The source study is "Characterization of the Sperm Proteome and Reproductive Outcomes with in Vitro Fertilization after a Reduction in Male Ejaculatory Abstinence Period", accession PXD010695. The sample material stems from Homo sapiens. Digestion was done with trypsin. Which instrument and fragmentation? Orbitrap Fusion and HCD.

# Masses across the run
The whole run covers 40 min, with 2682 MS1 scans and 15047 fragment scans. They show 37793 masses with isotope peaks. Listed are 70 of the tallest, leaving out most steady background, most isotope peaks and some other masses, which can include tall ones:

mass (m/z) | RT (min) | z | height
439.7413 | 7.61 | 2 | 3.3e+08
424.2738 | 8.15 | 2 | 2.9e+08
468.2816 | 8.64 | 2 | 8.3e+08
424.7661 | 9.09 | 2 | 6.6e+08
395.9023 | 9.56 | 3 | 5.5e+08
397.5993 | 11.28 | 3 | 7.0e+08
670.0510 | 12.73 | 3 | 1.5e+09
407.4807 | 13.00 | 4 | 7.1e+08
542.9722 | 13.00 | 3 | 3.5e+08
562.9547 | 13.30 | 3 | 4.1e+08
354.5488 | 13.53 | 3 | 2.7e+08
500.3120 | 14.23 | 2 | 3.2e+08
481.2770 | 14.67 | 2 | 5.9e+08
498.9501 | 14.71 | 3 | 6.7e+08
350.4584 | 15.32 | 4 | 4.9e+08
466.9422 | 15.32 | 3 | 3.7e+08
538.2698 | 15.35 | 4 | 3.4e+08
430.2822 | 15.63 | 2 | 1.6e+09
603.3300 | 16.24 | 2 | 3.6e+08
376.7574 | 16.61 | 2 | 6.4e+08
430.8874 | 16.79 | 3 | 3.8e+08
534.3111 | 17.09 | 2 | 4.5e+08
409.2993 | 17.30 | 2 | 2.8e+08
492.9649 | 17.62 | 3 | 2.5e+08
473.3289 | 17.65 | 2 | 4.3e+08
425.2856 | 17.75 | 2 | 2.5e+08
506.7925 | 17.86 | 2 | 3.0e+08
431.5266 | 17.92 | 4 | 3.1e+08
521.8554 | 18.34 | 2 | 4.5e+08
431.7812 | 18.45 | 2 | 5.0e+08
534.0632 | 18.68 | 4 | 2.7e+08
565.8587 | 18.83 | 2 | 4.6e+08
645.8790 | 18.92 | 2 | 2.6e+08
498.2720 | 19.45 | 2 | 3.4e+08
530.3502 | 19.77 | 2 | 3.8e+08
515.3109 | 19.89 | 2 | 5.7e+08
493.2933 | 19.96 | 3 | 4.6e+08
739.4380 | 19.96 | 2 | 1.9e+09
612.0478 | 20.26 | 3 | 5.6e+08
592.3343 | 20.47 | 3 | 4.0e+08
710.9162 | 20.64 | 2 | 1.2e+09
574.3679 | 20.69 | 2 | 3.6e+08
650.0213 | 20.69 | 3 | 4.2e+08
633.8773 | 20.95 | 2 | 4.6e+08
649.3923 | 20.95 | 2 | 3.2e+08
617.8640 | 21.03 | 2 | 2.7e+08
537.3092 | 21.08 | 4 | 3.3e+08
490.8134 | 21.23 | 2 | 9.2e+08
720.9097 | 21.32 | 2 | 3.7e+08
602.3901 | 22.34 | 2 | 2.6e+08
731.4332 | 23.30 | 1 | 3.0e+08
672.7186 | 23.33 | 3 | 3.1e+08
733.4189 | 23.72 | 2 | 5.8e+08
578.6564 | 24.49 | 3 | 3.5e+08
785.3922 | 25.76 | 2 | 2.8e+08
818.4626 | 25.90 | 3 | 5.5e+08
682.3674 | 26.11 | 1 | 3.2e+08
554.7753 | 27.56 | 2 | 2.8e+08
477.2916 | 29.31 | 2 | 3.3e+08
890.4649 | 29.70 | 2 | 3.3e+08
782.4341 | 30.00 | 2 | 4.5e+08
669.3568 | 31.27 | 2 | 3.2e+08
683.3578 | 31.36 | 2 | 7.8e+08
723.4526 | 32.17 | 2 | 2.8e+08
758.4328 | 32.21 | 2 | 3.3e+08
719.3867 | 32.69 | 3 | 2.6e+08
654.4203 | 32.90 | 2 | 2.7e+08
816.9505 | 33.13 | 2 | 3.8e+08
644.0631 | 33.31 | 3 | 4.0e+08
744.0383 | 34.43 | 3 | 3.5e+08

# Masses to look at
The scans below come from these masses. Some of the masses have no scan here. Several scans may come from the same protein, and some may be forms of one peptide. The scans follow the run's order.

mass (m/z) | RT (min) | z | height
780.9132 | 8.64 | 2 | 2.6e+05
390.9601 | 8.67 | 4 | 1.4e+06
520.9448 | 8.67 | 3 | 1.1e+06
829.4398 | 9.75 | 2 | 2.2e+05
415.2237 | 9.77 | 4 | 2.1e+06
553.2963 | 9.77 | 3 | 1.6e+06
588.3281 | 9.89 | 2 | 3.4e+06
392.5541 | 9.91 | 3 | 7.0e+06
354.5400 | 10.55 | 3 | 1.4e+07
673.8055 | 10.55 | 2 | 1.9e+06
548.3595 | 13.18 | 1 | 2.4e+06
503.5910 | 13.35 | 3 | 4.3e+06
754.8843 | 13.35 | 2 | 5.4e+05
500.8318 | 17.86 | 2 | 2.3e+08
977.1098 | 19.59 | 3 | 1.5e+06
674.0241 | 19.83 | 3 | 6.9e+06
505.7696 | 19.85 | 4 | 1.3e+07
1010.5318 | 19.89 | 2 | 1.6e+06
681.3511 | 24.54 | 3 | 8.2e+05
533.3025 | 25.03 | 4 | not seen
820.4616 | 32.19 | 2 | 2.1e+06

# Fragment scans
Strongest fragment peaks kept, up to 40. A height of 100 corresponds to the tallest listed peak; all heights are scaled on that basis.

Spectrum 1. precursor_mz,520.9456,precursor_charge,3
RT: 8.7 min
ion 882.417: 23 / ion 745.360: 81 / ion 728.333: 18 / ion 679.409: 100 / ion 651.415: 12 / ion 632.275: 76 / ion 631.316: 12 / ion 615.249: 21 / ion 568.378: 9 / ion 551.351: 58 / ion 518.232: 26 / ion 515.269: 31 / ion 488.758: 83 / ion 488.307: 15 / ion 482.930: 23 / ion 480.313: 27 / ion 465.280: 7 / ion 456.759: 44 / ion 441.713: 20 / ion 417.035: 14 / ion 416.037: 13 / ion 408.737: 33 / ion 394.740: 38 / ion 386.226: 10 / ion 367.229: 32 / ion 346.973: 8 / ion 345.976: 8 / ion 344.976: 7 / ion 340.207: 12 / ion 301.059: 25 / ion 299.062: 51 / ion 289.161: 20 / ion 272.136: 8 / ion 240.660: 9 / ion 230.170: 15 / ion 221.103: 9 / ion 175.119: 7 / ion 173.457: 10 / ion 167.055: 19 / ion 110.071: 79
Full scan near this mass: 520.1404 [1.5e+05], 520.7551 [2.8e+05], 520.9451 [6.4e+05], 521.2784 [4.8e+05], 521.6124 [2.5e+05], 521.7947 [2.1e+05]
Assignments: 110.071 (imm(H)); 230.170 (whole tag); 240.660 (b(2)(2+)); 272.136 (y(2)-NH3); 289.161 (y(2)); 340.207 (b(4)(2+)); 367.229 (b(1)); 408.737 (b(5)(2+)); 441.713 (y(7)(2+)); 465.280 (b(6)(2+)); 480.313 (b(2)); 515.269 (precursor-NH3(3+)); 518.232 (y(4)); 551.351 (b(3)); 615.249 (y(5)-NH3); 632.275 (y(5)); 651.415 (a(4)); 679.409 (b(4)); 728.333 (y(6)-NH3); 745.360 (y(6)); 882.417 (y(7))
Best candidate: (tmt)-HLAQHLNNDRN
Confidence: firm, 99%
Source protein: Semenogelin-1 (SEMG1, P04279)

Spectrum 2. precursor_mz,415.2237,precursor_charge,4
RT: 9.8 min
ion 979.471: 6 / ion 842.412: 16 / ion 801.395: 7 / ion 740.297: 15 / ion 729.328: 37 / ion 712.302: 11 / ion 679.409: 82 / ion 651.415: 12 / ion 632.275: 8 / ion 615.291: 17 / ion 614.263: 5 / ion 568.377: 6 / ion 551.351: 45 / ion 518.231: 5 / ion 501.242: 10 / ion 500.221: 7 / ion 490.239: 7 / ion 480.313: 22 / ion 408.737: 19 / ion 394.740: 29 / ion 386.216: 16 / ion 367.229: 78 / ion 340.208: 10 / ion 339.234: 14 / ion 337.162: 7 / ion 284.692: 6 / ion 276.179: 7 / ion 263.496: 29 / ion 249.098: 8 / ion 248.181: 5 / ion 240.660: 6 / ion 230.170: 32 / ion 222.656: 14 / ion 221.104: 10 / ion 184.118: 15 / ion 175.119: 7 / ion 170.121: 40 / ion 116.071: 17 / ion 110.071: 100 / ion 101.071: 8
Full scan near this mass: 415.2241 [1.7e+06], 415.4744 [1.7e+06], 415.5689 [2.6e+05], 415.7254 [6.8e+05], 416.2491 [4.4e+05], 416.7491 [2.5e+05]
Compared with scan 1, the neutral mass is about 97.05 Da heavier. The peaks in common include scan 1's b(1), b(2), b(2)(2+), b(3), b(4), b(4)(2+) and b(5)(2+). Shifted by that mass: scan 1's y(2) to 386.216 (y(3) here), y(4) to 615.291 (y(5) here), y(5) to 729.328 (y(6) here), y(6) to 842.412 (y(7) here), y(7) to 979.471 (y(8) here).
Assignments: 101.071 (imm(Q)); 110.071 (imm(H)); 116.071 (y(1)); 184.118 (b(1)(2+)); 230.170 (whole tag); 240.660 (b(2)(2+)); 276.179 (b(3)(2+)); 337.162 (AQH internal); 339.234 (a(1)); 340.208 (b(4)(2+)); 367.229 (b(1)); 386.216 (y(3)); 408.737 (b(5)(2+)); 480.313 (b(2)); 490.239 (y(8)(2+)); 500.221 (NNDR internal); 501.242 (y(4)); 551.351 (b(3)); 615.291 (y(5)); 651.415 (a(4)); 679.409 (b(4)); 712.302 (y(6)-NH3); 729.328 (y(6)); 842.412 (y(7)); 979.471 (y(8))
Best candidate: (tmt)-HLAQHLNNDRNP
Confidence: firm, 99%
Source protein: Semenogelin-1 (SEMG1, P04279)

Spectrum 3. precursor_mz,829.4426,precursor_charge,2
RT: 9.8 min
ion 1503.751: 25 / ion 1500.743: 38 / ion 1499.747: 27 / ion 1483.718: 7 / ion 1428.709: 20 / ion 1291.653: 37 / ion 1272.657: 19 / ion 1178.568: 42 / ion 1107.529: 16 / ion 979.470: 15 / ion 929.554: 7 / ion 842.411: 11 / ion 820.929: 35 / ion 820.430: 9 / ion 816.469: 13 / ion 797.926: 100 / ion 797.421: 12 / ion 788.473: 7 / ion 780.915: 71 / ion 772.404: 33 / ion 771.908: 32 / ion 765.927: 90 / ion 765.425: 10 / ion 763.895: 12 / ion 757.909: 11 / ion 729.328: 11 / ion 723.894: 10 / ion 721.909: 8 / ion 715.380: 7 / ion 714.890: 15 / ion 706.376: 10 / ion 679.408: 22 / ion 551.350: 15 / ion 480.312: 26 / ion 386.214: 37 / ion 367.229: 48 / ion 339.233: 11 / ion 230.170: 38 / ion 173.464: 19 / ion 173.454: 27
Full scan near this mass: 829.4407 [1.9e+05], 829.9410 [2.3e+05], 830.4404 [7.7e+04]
The same neutral mass as scan 2, in a different charge state and at about the same time. The peaks in common include that scan's b(1), b(2), b(3), b(4), y(3), y(6), y(7) and y(8).
Assignments: 230.170 (whole tag); 339.233 (a(1)); 367.229 (b(1)); 386.214 (y(3)); 480.312 (b(2)); 551.350 (b(3)); 679.408 (b(4)); 706.376 (b(10)-NH3(2+)); 714.890 (b(10)(2+)); 729.328 (y(6)); 771.908 (b(11)(2+)); 772.404 (b(11)(2+)+i); 788.473 (a(5)); 816.469 (b(5)); 820.430 (precursor-H2O(2+)); 820.929 (precursor-NH3(2+)); 842.411 (y(7)); 929.554 (b(6)); 979.470 (y(8)); 1107.529 (y(9)); 1178.568 (y(10)); 1272.657 (b(9)); 1291.653 (y(11))
Best candidate: (tmt)-HLAQHLNNDRNP
Confidence: firm, 99%
Source protein: Semenogelin-1 (SEMG1, P04279)

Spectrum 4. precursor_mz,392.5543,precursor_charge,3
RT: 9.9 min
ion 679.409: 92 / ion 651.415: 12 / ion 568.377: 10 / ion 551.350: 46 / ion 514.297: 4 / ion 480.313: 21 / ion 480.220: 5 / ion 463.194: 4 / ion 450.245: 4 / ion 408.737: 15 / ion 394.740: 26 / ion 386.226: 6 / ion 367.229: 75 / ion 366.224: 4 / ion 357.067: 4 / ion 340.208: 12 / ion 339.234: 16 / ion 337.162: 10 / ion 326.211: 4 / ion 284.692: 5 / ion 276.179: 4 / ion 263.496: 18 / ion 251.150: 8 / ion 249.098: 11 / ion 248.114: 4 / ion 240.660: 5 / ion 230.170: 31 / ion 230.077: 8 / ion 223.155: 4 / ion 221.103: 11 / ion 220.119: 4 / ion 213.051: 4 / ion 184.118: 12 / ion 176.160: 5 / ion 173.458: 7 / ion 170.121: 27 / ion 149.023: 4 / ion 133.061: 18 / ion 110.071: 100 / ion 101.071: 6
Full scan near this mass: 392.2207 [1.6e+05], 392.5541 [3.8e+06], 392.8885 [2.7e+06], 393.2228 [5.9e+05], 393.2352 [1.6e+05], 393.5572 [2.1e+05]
Against scan 1, this peptide measures about 385.17 Da lighter. Recurring here: that scan's b(1), b(2), b(2)(2+), b(3), b(4), b(4)(2+) and b(5)(2+). Shifted by that mass: that scan's y(4) to 133.061 (y(1) here).
Assignments: 101.071 (imm(Q)); 110.071 (imm(H)); 133.061 (y(1)); 184.118 (b(1)(2+)); 223.155 (HL-CO internal); 230.077 (y(2)-NH3); 230.170 (whole tag); 240.660 (b(2)(2+)); 251.150 (HL internal); 276.179 (b(3)(2+)); 337.162 (AQH internal); 339.234 (a(1)); 340.208 (b(4)(2+)); 367.229 (b(1)); 408.737 (b(5)(2+)); 450.245 (LAQH internal); 480.220 (y(4)-NH3); 480.313 (b(2)); 551.350 (b(3)); 651.415 (a(4)); 679.409 (b(4))
Best candidate: (tmt)-HLAQHLNN
Confidence: firm, 98%
Source protein: Semenogelin-1 (SEMG1, P04279)

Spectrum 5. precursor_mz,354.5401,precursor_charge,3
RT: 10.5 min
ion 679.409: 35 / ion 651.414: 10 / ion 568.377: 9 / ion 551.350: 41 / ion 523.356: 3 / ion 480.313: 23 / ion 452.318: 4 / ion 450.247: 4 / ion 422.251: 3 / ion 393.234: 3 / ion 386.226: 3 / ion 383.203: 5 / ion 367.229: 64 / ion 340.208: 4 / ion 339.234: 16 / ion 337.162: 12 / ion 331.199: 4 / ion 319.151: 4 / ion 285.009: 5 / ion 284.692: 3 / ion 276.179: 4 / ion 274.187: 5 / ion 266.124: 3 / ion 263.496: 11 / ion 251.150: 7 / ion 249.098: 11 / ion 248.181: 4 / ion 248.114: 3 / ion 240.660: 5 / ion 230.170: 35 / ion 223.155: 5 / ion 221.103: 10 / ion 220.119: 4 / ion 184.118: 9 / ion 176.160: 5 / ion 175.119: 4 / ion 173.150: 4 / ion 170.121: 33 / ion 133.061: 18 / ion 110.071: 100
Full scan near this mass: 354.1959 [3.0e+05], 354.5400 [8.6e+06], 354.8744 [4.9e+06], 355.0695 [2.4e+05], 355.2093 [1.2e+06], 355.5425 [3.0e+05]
Compared with scan 4, this peptide measures about 114.04 Da lighter. Recurring here: that scan's b(1)(2+), b(2), b(2)(2+), b(3), b(3)(2+), b(4), b(4)(2+) and y(1).
Assignments: 110.071 (imm(H)); 133.061 (y(1)); 184.118 (b(1)(2+)); 223.155 (HL-CO internal); 230.170 (whole tag); 240.660 (b(2)(2+)); 251.150 (HL internal); 266.124 (QH internal); 276.179 (b(3)(2+)); 331.199 (b(4)-H2O(2+)); 337.162 (AQH internal); 339.234 (a(1)); 340.208 (b(4)(2+)); 367.229 (b(1)); 383.203 (y(3)); 450.247 (LAQH internal); 452.318 (a(2)); 480.313 (b(2)); 523.356 (a(3)); 551.350 (b(3)); 651.414 (a(4)); 679.409 (b(4))
Best candidate: (tmt)-HLAQHLN
Confidence: fair, 70%
Lower-ranked matches: other - speculative, 30%
Source protein: Semenogelin-1 (SEMG1, P04279), if the peptide is right

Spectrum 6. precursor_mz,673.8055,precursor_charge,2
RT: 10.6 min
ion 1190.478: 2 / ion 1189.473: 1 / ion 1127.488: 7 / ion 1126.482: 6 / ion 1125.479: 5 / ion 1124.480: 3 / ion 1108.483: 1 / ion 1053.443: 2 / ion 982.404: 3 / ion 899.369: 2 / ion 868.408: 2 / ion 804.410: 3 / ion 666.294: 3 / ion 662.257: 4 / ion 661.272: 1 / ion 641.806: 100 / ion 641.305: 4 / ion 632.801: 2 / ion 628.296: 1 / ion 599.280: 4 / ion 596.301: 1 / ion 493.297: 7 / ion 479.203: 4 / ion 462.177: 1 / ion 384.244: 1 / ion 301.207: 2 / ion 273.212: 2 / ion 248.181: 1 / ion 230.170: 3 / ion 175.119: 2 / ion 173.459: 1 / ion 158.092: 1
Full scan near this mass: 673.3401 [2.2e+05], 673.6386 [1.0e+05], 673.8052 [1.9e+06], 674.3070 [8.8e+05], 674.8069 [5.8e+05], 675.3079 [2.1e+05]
Assignments: 158.092 (y(1)-NH3); 175.119 (y(1)); 230.170 (whole tag); 273.212 (a(1)); 301.207 (b(1)); 384.244 (b(2)-CH4SO); 462.177 (y(4)-NH3); 479.203 (y(4)); 641.806 (precursor-CH4SO(2+)); 804.410 (b(5)-CH4SO); 868.408 (b(5)); 899.369 (y(7)); 982.404 (y(8)-CH4SO)
Best candidate: (tmt)-AM(ox)YQEC(cam)GSR
Confidence: good, 90%
Source protein: Actin-like protein 10 (ACTL10, Q5JWF8)

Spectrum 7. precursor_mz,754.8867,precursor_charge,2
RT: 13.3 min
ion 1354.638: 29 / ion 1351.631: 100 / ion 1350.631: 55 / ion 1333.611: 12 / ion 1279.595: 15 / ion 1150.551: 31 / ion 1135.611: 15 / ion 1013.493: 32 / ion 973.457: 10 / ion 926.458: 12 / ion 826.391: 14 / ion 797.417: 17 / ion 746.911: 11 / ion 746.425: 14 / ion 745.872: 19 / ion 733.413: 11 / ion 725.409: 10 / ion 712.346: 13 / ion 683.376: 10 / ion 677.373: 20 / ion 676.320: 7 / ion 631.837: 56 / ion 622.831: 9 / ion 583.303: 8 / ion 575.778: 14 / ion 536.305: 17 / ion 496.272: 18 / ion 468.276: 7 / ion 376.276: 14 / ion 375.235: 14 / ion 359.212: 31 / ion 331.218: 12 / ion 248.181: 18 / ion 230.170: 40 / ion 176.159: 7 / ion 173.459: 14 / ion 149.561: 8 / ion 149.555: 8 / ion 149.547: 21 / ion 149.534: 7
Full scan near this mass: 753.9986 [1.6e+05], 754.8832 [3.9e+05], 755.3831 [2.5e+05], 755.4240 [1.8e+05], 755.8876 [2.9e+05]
Assignments: 230.170 (whole tag); 331.218 (a(1)); 359.212 (b(1)); 376.276 (y(1)); 468.276 (a(2)); 496.272 (b(2)); 536.305 (y(2)); 575.778 (y(7)(2+)); 583.303 (b(3)); 683.376 (y(3)); 712.346 (b(4)); 745.872 (precursor-H2O(2+)); 797.417 (y(4)); 826.391 (b(5)); 926.458 (y(5)); 973.457 (b(6)); 1013.493 (y(6)); 1150.551 (y(7))
Best candidate: (tmt)-EHSENFC(cam)K(tmt)
Confidence: good, 90%
Source protein: Serine/threonine-protein kinase MRCK beta (CDC42BPB, Q9Y5S2)

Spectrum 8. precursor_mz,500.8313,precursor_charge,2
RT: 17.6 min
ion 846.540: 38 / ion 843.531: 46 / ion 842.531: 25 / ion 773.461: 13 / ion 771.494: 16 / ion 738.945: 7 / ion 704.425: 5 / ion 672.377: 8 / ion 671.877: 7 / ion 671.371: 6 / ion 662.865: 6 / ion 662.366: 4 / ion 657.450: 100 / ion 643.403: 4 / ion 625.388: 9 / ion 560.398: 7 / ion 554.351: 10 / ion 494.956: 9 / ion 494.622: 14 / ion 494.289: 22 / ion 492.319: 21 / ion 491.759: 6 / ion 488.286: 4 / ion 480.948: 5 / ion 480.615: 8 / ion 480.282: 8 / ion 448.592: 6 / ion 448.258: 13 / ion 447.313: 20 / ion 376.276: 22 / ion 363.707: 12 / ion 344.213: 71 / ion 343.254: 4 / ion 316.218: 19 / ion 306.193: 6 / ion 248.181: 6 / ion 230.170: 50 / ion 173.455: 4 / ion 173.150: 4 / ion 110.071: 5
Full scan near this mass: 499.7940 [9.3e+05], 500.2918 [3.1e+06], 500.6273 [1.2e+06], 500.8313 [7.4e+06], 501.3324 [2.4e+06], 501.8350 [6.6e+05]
Assignments: none made
Best candidate: unidentified

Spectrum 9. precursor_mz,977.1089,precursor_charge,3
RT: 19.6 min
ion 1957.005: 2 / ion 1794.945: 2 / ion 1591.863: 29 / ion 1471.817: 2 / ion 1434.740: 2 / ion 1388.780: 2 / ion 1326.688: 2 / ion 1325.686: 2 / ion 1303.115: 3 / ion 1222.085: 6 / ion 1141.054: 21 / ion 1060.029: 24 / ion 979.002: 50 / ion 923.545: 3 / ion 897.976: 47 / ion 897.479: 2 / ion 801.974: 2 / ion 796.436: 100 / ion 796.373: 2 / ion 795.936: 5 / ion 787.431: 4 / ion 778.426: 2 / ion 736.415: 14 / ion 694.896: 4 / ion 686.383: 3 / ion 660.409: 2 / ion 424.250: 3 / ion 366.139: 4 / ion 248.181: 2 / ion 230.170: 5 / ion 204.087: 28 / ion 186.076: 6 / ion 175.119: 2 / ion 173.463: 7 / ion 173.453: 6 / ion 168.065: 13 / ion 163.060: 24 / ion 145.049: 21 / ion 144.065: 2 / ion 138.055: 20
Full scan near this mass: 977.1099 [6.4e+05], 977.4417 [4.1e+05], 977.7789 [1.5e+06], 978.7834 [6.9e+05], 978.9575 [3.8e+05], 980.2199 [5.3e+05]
Assignments: 138.055 (oxonium HexNAc fragment); 144.065 (oxonium HexNAc fragment); 168.065 (oxonium HexNAc-2H2O); 175.119 (y(1)); 186.076 (oxonium HexNAc-H2O); 204.087 (oxonium HexNAc); 230.170 (whole tag); 366.139 (oxonium HexHexNAc); 424.250 (b(2)); 694.896 (Y0(2+)); 796.436 (Y1(2+)); 897.976 (Y2(2+)); 979.002 (Y3(2+)); 1060.029 (Y4(2+)); 1141.054 (Y5(2+)); 1388.780 (Y0); 1591.863 (Y1); 1794.945 (Y2); 1957.005 (Y3)
Best candidate: (tmt)-GHTLTLN(HexNAc2Hex7)FTR
Confidence: good, 90%
Source protein: Lysosome-associated membrane glycoprotein 1 (LAMP1, P11279)

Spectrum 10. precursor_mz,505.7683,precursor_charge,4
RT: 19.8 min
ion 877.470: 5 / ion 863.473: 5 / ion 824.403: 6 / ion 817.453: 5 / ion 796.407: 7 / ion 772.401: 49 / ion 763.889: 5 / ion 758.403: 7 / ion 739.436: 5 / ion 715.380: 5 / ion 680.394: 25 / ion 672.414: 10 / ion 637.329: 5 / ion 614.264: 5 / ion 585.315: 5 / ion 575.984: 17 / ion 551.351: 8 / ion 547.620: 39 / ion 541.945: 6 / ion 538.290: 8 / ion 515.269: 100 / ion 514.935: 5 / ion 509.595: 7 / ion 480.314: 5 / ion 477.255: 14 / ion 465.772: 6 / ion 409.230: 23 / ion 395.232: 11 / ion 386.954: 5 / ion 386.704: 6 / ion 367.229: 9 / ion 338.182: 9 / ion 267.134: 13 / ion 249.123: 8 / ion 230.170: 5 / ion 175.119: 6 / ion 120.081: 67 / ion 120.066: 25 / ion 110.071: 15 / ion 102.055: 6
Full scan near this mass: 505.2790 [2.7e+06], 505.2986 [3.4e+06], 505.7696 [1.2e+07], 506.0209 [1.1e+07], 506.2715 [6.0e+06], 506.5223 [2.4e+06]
Against scan 3, the neutral mass is about 362.17 Da heavier. The peaks in common include that scan's b(1), b(2) and b(3).
Assignments: 102.055 (y(1)-H2O); 110.071 (imm(H)); 120.066 (y(1)); 120.081 (imm(F)); 230.170 (whole tag); 249.123 (y(2)-H2O); 267.134 (y(2)); 367.229 (b(1)); 409.230 (b(5)(2+)); 465.772 (b(6)(2+)); 477.255 (b(10)(3+)); 480.314 (b(2)); 515.269 (b(11)(3+)); 547.620 (b(12)(3+)); 551.351 (b(3)); 585.315 (b(13)(3+)); 637.329 (b(9)(2+)); 680.394 (b(4)); 715.380 (b(10)(2+)); 763.889 (b(11)-NH3(2+)); 772.401 (b(11)(2+)); 817.453 (b(5)); 877.470 (b(13)(2+))
Best candidate: (tmt)-HLAQ(deam)HLNNDRNPLFT
Confidence: firm, 99%
Source protein: Semenogelin-1 (SEMG1, P04279)

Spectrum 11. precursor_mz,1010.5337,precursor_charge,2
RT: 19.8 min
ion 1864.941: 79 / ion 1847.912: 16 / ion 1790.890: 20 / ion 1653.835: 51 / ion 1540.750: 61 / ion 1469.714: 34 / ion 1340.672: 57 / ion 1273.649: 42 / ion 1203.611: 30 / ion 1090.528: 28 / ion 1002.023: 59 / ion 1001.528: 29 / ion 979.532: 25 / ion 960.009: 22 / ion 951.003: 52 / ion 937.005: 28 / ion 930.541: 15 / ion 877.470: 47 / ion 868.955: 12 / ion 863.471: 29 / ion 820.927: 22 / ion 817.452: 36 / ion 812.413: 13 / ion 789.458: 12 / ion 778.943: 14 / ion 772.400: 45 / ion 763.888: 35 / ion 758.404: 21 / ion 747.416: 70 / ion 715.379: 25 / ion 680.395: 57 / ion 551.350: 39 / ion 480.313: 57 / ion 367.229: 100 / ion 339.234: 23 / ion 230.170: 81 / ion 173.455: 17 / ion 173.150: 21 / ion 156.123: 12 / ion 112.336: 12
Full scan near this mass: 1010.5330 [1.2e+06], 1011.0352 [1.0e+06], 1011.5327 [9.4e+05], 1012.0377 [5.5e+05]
The same neutral mass as scan 10, at another charge and at about the same time. Shared peaks include that scan's b(1), b(2), b(3), b(4), b(5), b(10)(2+), b(11)(2+) and b(13)(2+).
Assignments: 230.170 (whole tag); 339.234 (a(1)); 367.229 (b(1)); 480.313 (b(2)); 551.350 (b(3)); 680.395 (b(4)); 715.379 (b(10)(2+)); 747.416 (y(6)); 763.888 (b(11)-NH3(2+)); 772.400 (b(11)(2+)); 789.458 (a(5)); 812.413 (b(12)-NH3(2+)); 817.452 (b(5)); 820.927 (b(12)(2+)); 868.955 (b(13)-NH3(2+)); 877.470 (b(13)(2+)); 930.541 (b(6)); 951.003 (b(14)(2+)); 1001.528 (precursor-H2O(2+)); 1002.023 (precursor-NH3(2+)); 1090.528 (y(9)); 1203.611 (y(10)); 1273.649 (b(9)); 1340.672 (y(11)); 1469.714 (y(12)); 1540.750 (y(13)); 1653.835 (y(14))
Best candidate: (tmt)-HLAQ(deam)HLNNDRNPLFT
Confidence: firm, 99%
Source protein: Semenogelin-1 (SEMG1, P04279)

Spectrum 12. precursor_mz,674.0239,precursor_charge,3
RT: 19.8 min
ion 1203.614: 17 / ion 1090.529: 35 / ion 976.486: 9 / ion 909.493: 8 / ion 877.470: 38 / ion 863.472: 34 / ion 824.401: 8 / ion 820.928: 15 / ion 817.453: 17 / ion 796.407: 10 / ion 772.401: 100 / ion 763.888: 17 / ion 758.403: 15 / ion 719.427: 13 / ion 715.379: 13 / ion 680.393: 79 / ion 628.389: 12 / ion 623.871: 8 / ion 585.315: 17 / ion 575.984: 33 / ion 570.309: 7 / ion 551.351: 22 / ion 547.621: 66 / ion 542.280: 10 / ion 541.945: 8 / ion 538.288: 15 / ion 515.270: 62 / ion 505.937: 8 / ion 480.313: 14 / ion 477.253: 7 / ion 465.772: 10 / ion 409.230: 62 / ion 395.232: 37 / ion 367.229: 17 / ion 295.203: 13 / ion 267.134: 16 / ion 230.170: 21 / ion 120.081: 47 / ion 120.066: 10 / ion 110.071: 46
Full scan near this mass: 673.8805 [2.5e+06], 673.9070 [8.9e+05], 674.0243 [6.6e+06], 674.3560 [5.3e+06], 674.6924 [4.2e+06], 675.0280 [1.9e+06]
The same neutral mass as scan 11, at another charge and at about the same time. Shared peaks include scan 11's b(4), b(5), b(10)(2+), b(11)(2+), b(12)(2+), b(13)(2+), y(9) and y(10).
Assignments: 110.071 (imm(H)); 120.066 (y(1)); 120.081 (imm(F)); 230.170 (whole tag); 267.134 (y(2)); 367.229 (b(1)); 409.230 (b(5)(2+)); 465.772 (b(6)(2+)); 480.313 (b(2)); 551.351 (b(3)); 680.393 (b(4)); 715.379 (b(10)(2+)); 763.888 (b(11)-NH3(2+)); 772.401 (b(11)(2+)); 817.453 (b(5)); 820.928 (b(12)(2+)); 877.470 (b(13)(2+)); 976.486 (y(8)); 1090.529 (y(9)); 1203.614 (y(10))
Best candidate: (tmt)-HLAQ(deam)HLNNDRNPLFT
Confidence: firm, 99%
Source protein: Semenogelin-1 (SEMG1, P04279)

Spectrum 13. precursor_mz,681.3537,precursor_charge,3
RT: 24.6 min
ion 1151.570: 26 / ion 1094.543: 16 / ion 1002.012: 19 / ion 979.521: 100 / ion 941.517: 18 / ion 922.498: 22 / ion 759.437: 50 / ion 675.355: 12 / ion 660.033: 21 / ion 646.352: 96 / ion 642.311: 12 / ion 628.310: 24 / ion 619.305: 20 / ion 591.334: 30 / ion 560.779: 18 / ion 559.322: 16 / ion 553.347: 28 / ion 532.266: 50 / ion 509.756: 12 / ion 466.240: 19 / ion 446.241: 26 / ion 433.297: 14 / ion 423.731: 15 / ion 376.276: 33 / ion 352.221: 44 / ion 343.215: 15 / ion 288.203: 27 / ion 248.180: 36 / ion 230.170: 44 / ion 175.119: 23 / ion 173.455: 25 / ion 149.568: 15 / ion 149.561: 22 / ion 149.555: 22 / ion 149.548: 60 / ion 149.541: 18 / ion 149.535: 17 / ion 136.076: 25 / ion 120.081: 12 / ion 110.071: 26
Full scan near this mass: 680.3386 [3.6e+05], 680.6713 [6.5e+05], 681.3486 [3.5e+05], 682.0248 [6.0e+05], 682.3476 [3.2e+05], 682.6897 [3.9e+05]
Assignments: none made
Best candidate: no reliable match

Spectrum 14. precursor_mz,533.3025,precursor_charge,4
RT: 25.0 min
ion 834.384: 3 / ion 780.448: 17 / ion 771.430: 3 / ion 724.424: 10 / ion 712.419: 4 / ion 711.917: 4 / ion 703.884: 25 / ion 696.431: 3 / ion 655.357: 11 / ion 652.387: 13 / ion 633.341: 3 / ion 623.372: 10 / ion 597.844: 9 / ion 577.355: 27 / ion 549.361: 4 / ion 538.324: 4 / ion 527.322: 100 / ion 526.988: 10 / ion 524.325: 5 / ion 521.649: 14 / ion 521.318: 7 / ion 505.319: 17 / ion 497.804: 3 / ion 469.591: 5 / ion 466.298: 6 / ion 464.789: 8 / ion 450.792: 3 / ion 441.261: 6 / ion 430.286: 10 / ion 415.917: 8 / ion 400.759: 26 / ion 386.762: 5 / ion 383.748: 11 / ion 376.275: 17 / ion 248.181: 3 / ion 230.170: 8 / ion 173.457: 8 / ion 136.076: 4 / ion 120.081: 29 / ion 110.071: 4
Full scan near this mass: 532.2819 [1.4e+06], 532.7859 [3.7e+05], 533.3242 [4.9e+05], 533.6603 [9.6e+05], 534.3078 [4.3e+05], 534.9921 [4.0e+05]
Assignments: 110.071 (imm(H)); 120.081 (imm(F)); 230.170 (whole tag); 383.748 (y(4)(2+)); 430.286 (b(2)); 441.261 (y(5)(2+)); 469.591 (y(10)(3+)); 497.804 (y(6)(2+)); 549.361 (a(3)); 577.355 (b(3)); 597.844 (y(8)(2+)); 655.357 (y(9)(2+)); 696.431 (a(4)); 703.884 (y(10)(2+)); 724.424 (b(4))
Best candidate: (tmt)-SLFFPDEAIN(deam)K(tmt)HPR
Confidence: firm, 98%
Source protein: Glutamate--cysteine ligase catalytic subunit (GCLC, P48506)

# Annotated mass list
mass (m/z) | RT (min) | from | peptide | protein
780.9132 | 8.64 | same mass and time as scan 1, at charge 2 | (tmt)-HLAQHLNNDRN | SEMG1
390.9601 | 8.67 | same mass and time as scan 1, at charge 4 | (tmt)-HLAQHLNNDRN | SEMG1
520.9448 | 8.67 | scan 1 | (tmt)-HLAQHLNNDRN | SEMG1
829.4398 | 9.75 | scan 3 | (tmt)-HLAQHLNNDRNP | SEMG1
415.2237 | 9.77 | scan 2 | (tmt)-HLAQHLNNDRNP | SEMG1
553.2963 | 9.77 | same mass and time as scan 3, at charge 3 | (tmt)-HLAQHLNNDRNP | SEMG1
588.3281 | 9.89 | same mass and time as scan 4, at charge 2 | (tmt)-HLAQHLNN | SEMG1
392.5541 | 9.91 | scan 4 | (tmt)-HLAQHLNN | SEMG1
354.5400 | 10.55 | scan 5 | (tmt)-HLAQHLN (uncertain) | SEMG1, if the peptide is right
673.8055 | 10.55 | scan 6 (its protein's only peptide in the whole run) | (tmt)-AM(ox)YQEC(cam)GSR | ACTL10 (rests on one peptide)
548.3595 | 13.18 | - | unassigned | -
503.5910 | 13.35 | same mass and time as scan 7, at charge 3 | (tmt)-EHSENFC(cam)K(tmt) | CDC42BPB
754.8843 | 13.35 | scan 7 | (tmt)-EHSENFC(cam)K(tmt) | CDC42BPB
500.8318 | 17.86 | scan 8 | unassigned | -
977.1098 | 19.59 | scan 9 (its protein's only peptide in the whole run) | (tmt)-GHTLTLN(HexNAc2Hex7)FTR | LAMP1 (rests on one peptide)
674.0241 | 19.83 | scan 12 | (tmt)-HLAQ(deam)HLNNDRNPLFT | SEMG1
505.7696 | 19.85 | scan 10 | (tmt)-HLAQ(deam)HLNNDRNPLFT | SEMG1
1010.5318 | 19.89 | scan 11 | (tmt)-HLAQ(deam)HLNNDRNPLFT | SEMG1
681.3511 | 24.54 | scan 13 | unassigned | -
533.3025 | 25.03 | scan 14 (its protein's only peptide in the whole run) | (tmt)-SLFFPDEAIN(deam)K(tmt)HPR | GCLC (rests on one peptide)
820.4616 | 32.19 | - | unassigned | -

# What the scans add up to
- Scans 1, 2, 3, 4, 10, 11 and 12: 4 peptides of Semenogelin-1 (SEMG1, P04279). These scans cover residues 448-462 of its 462 residues. Scan 5 may belong here too.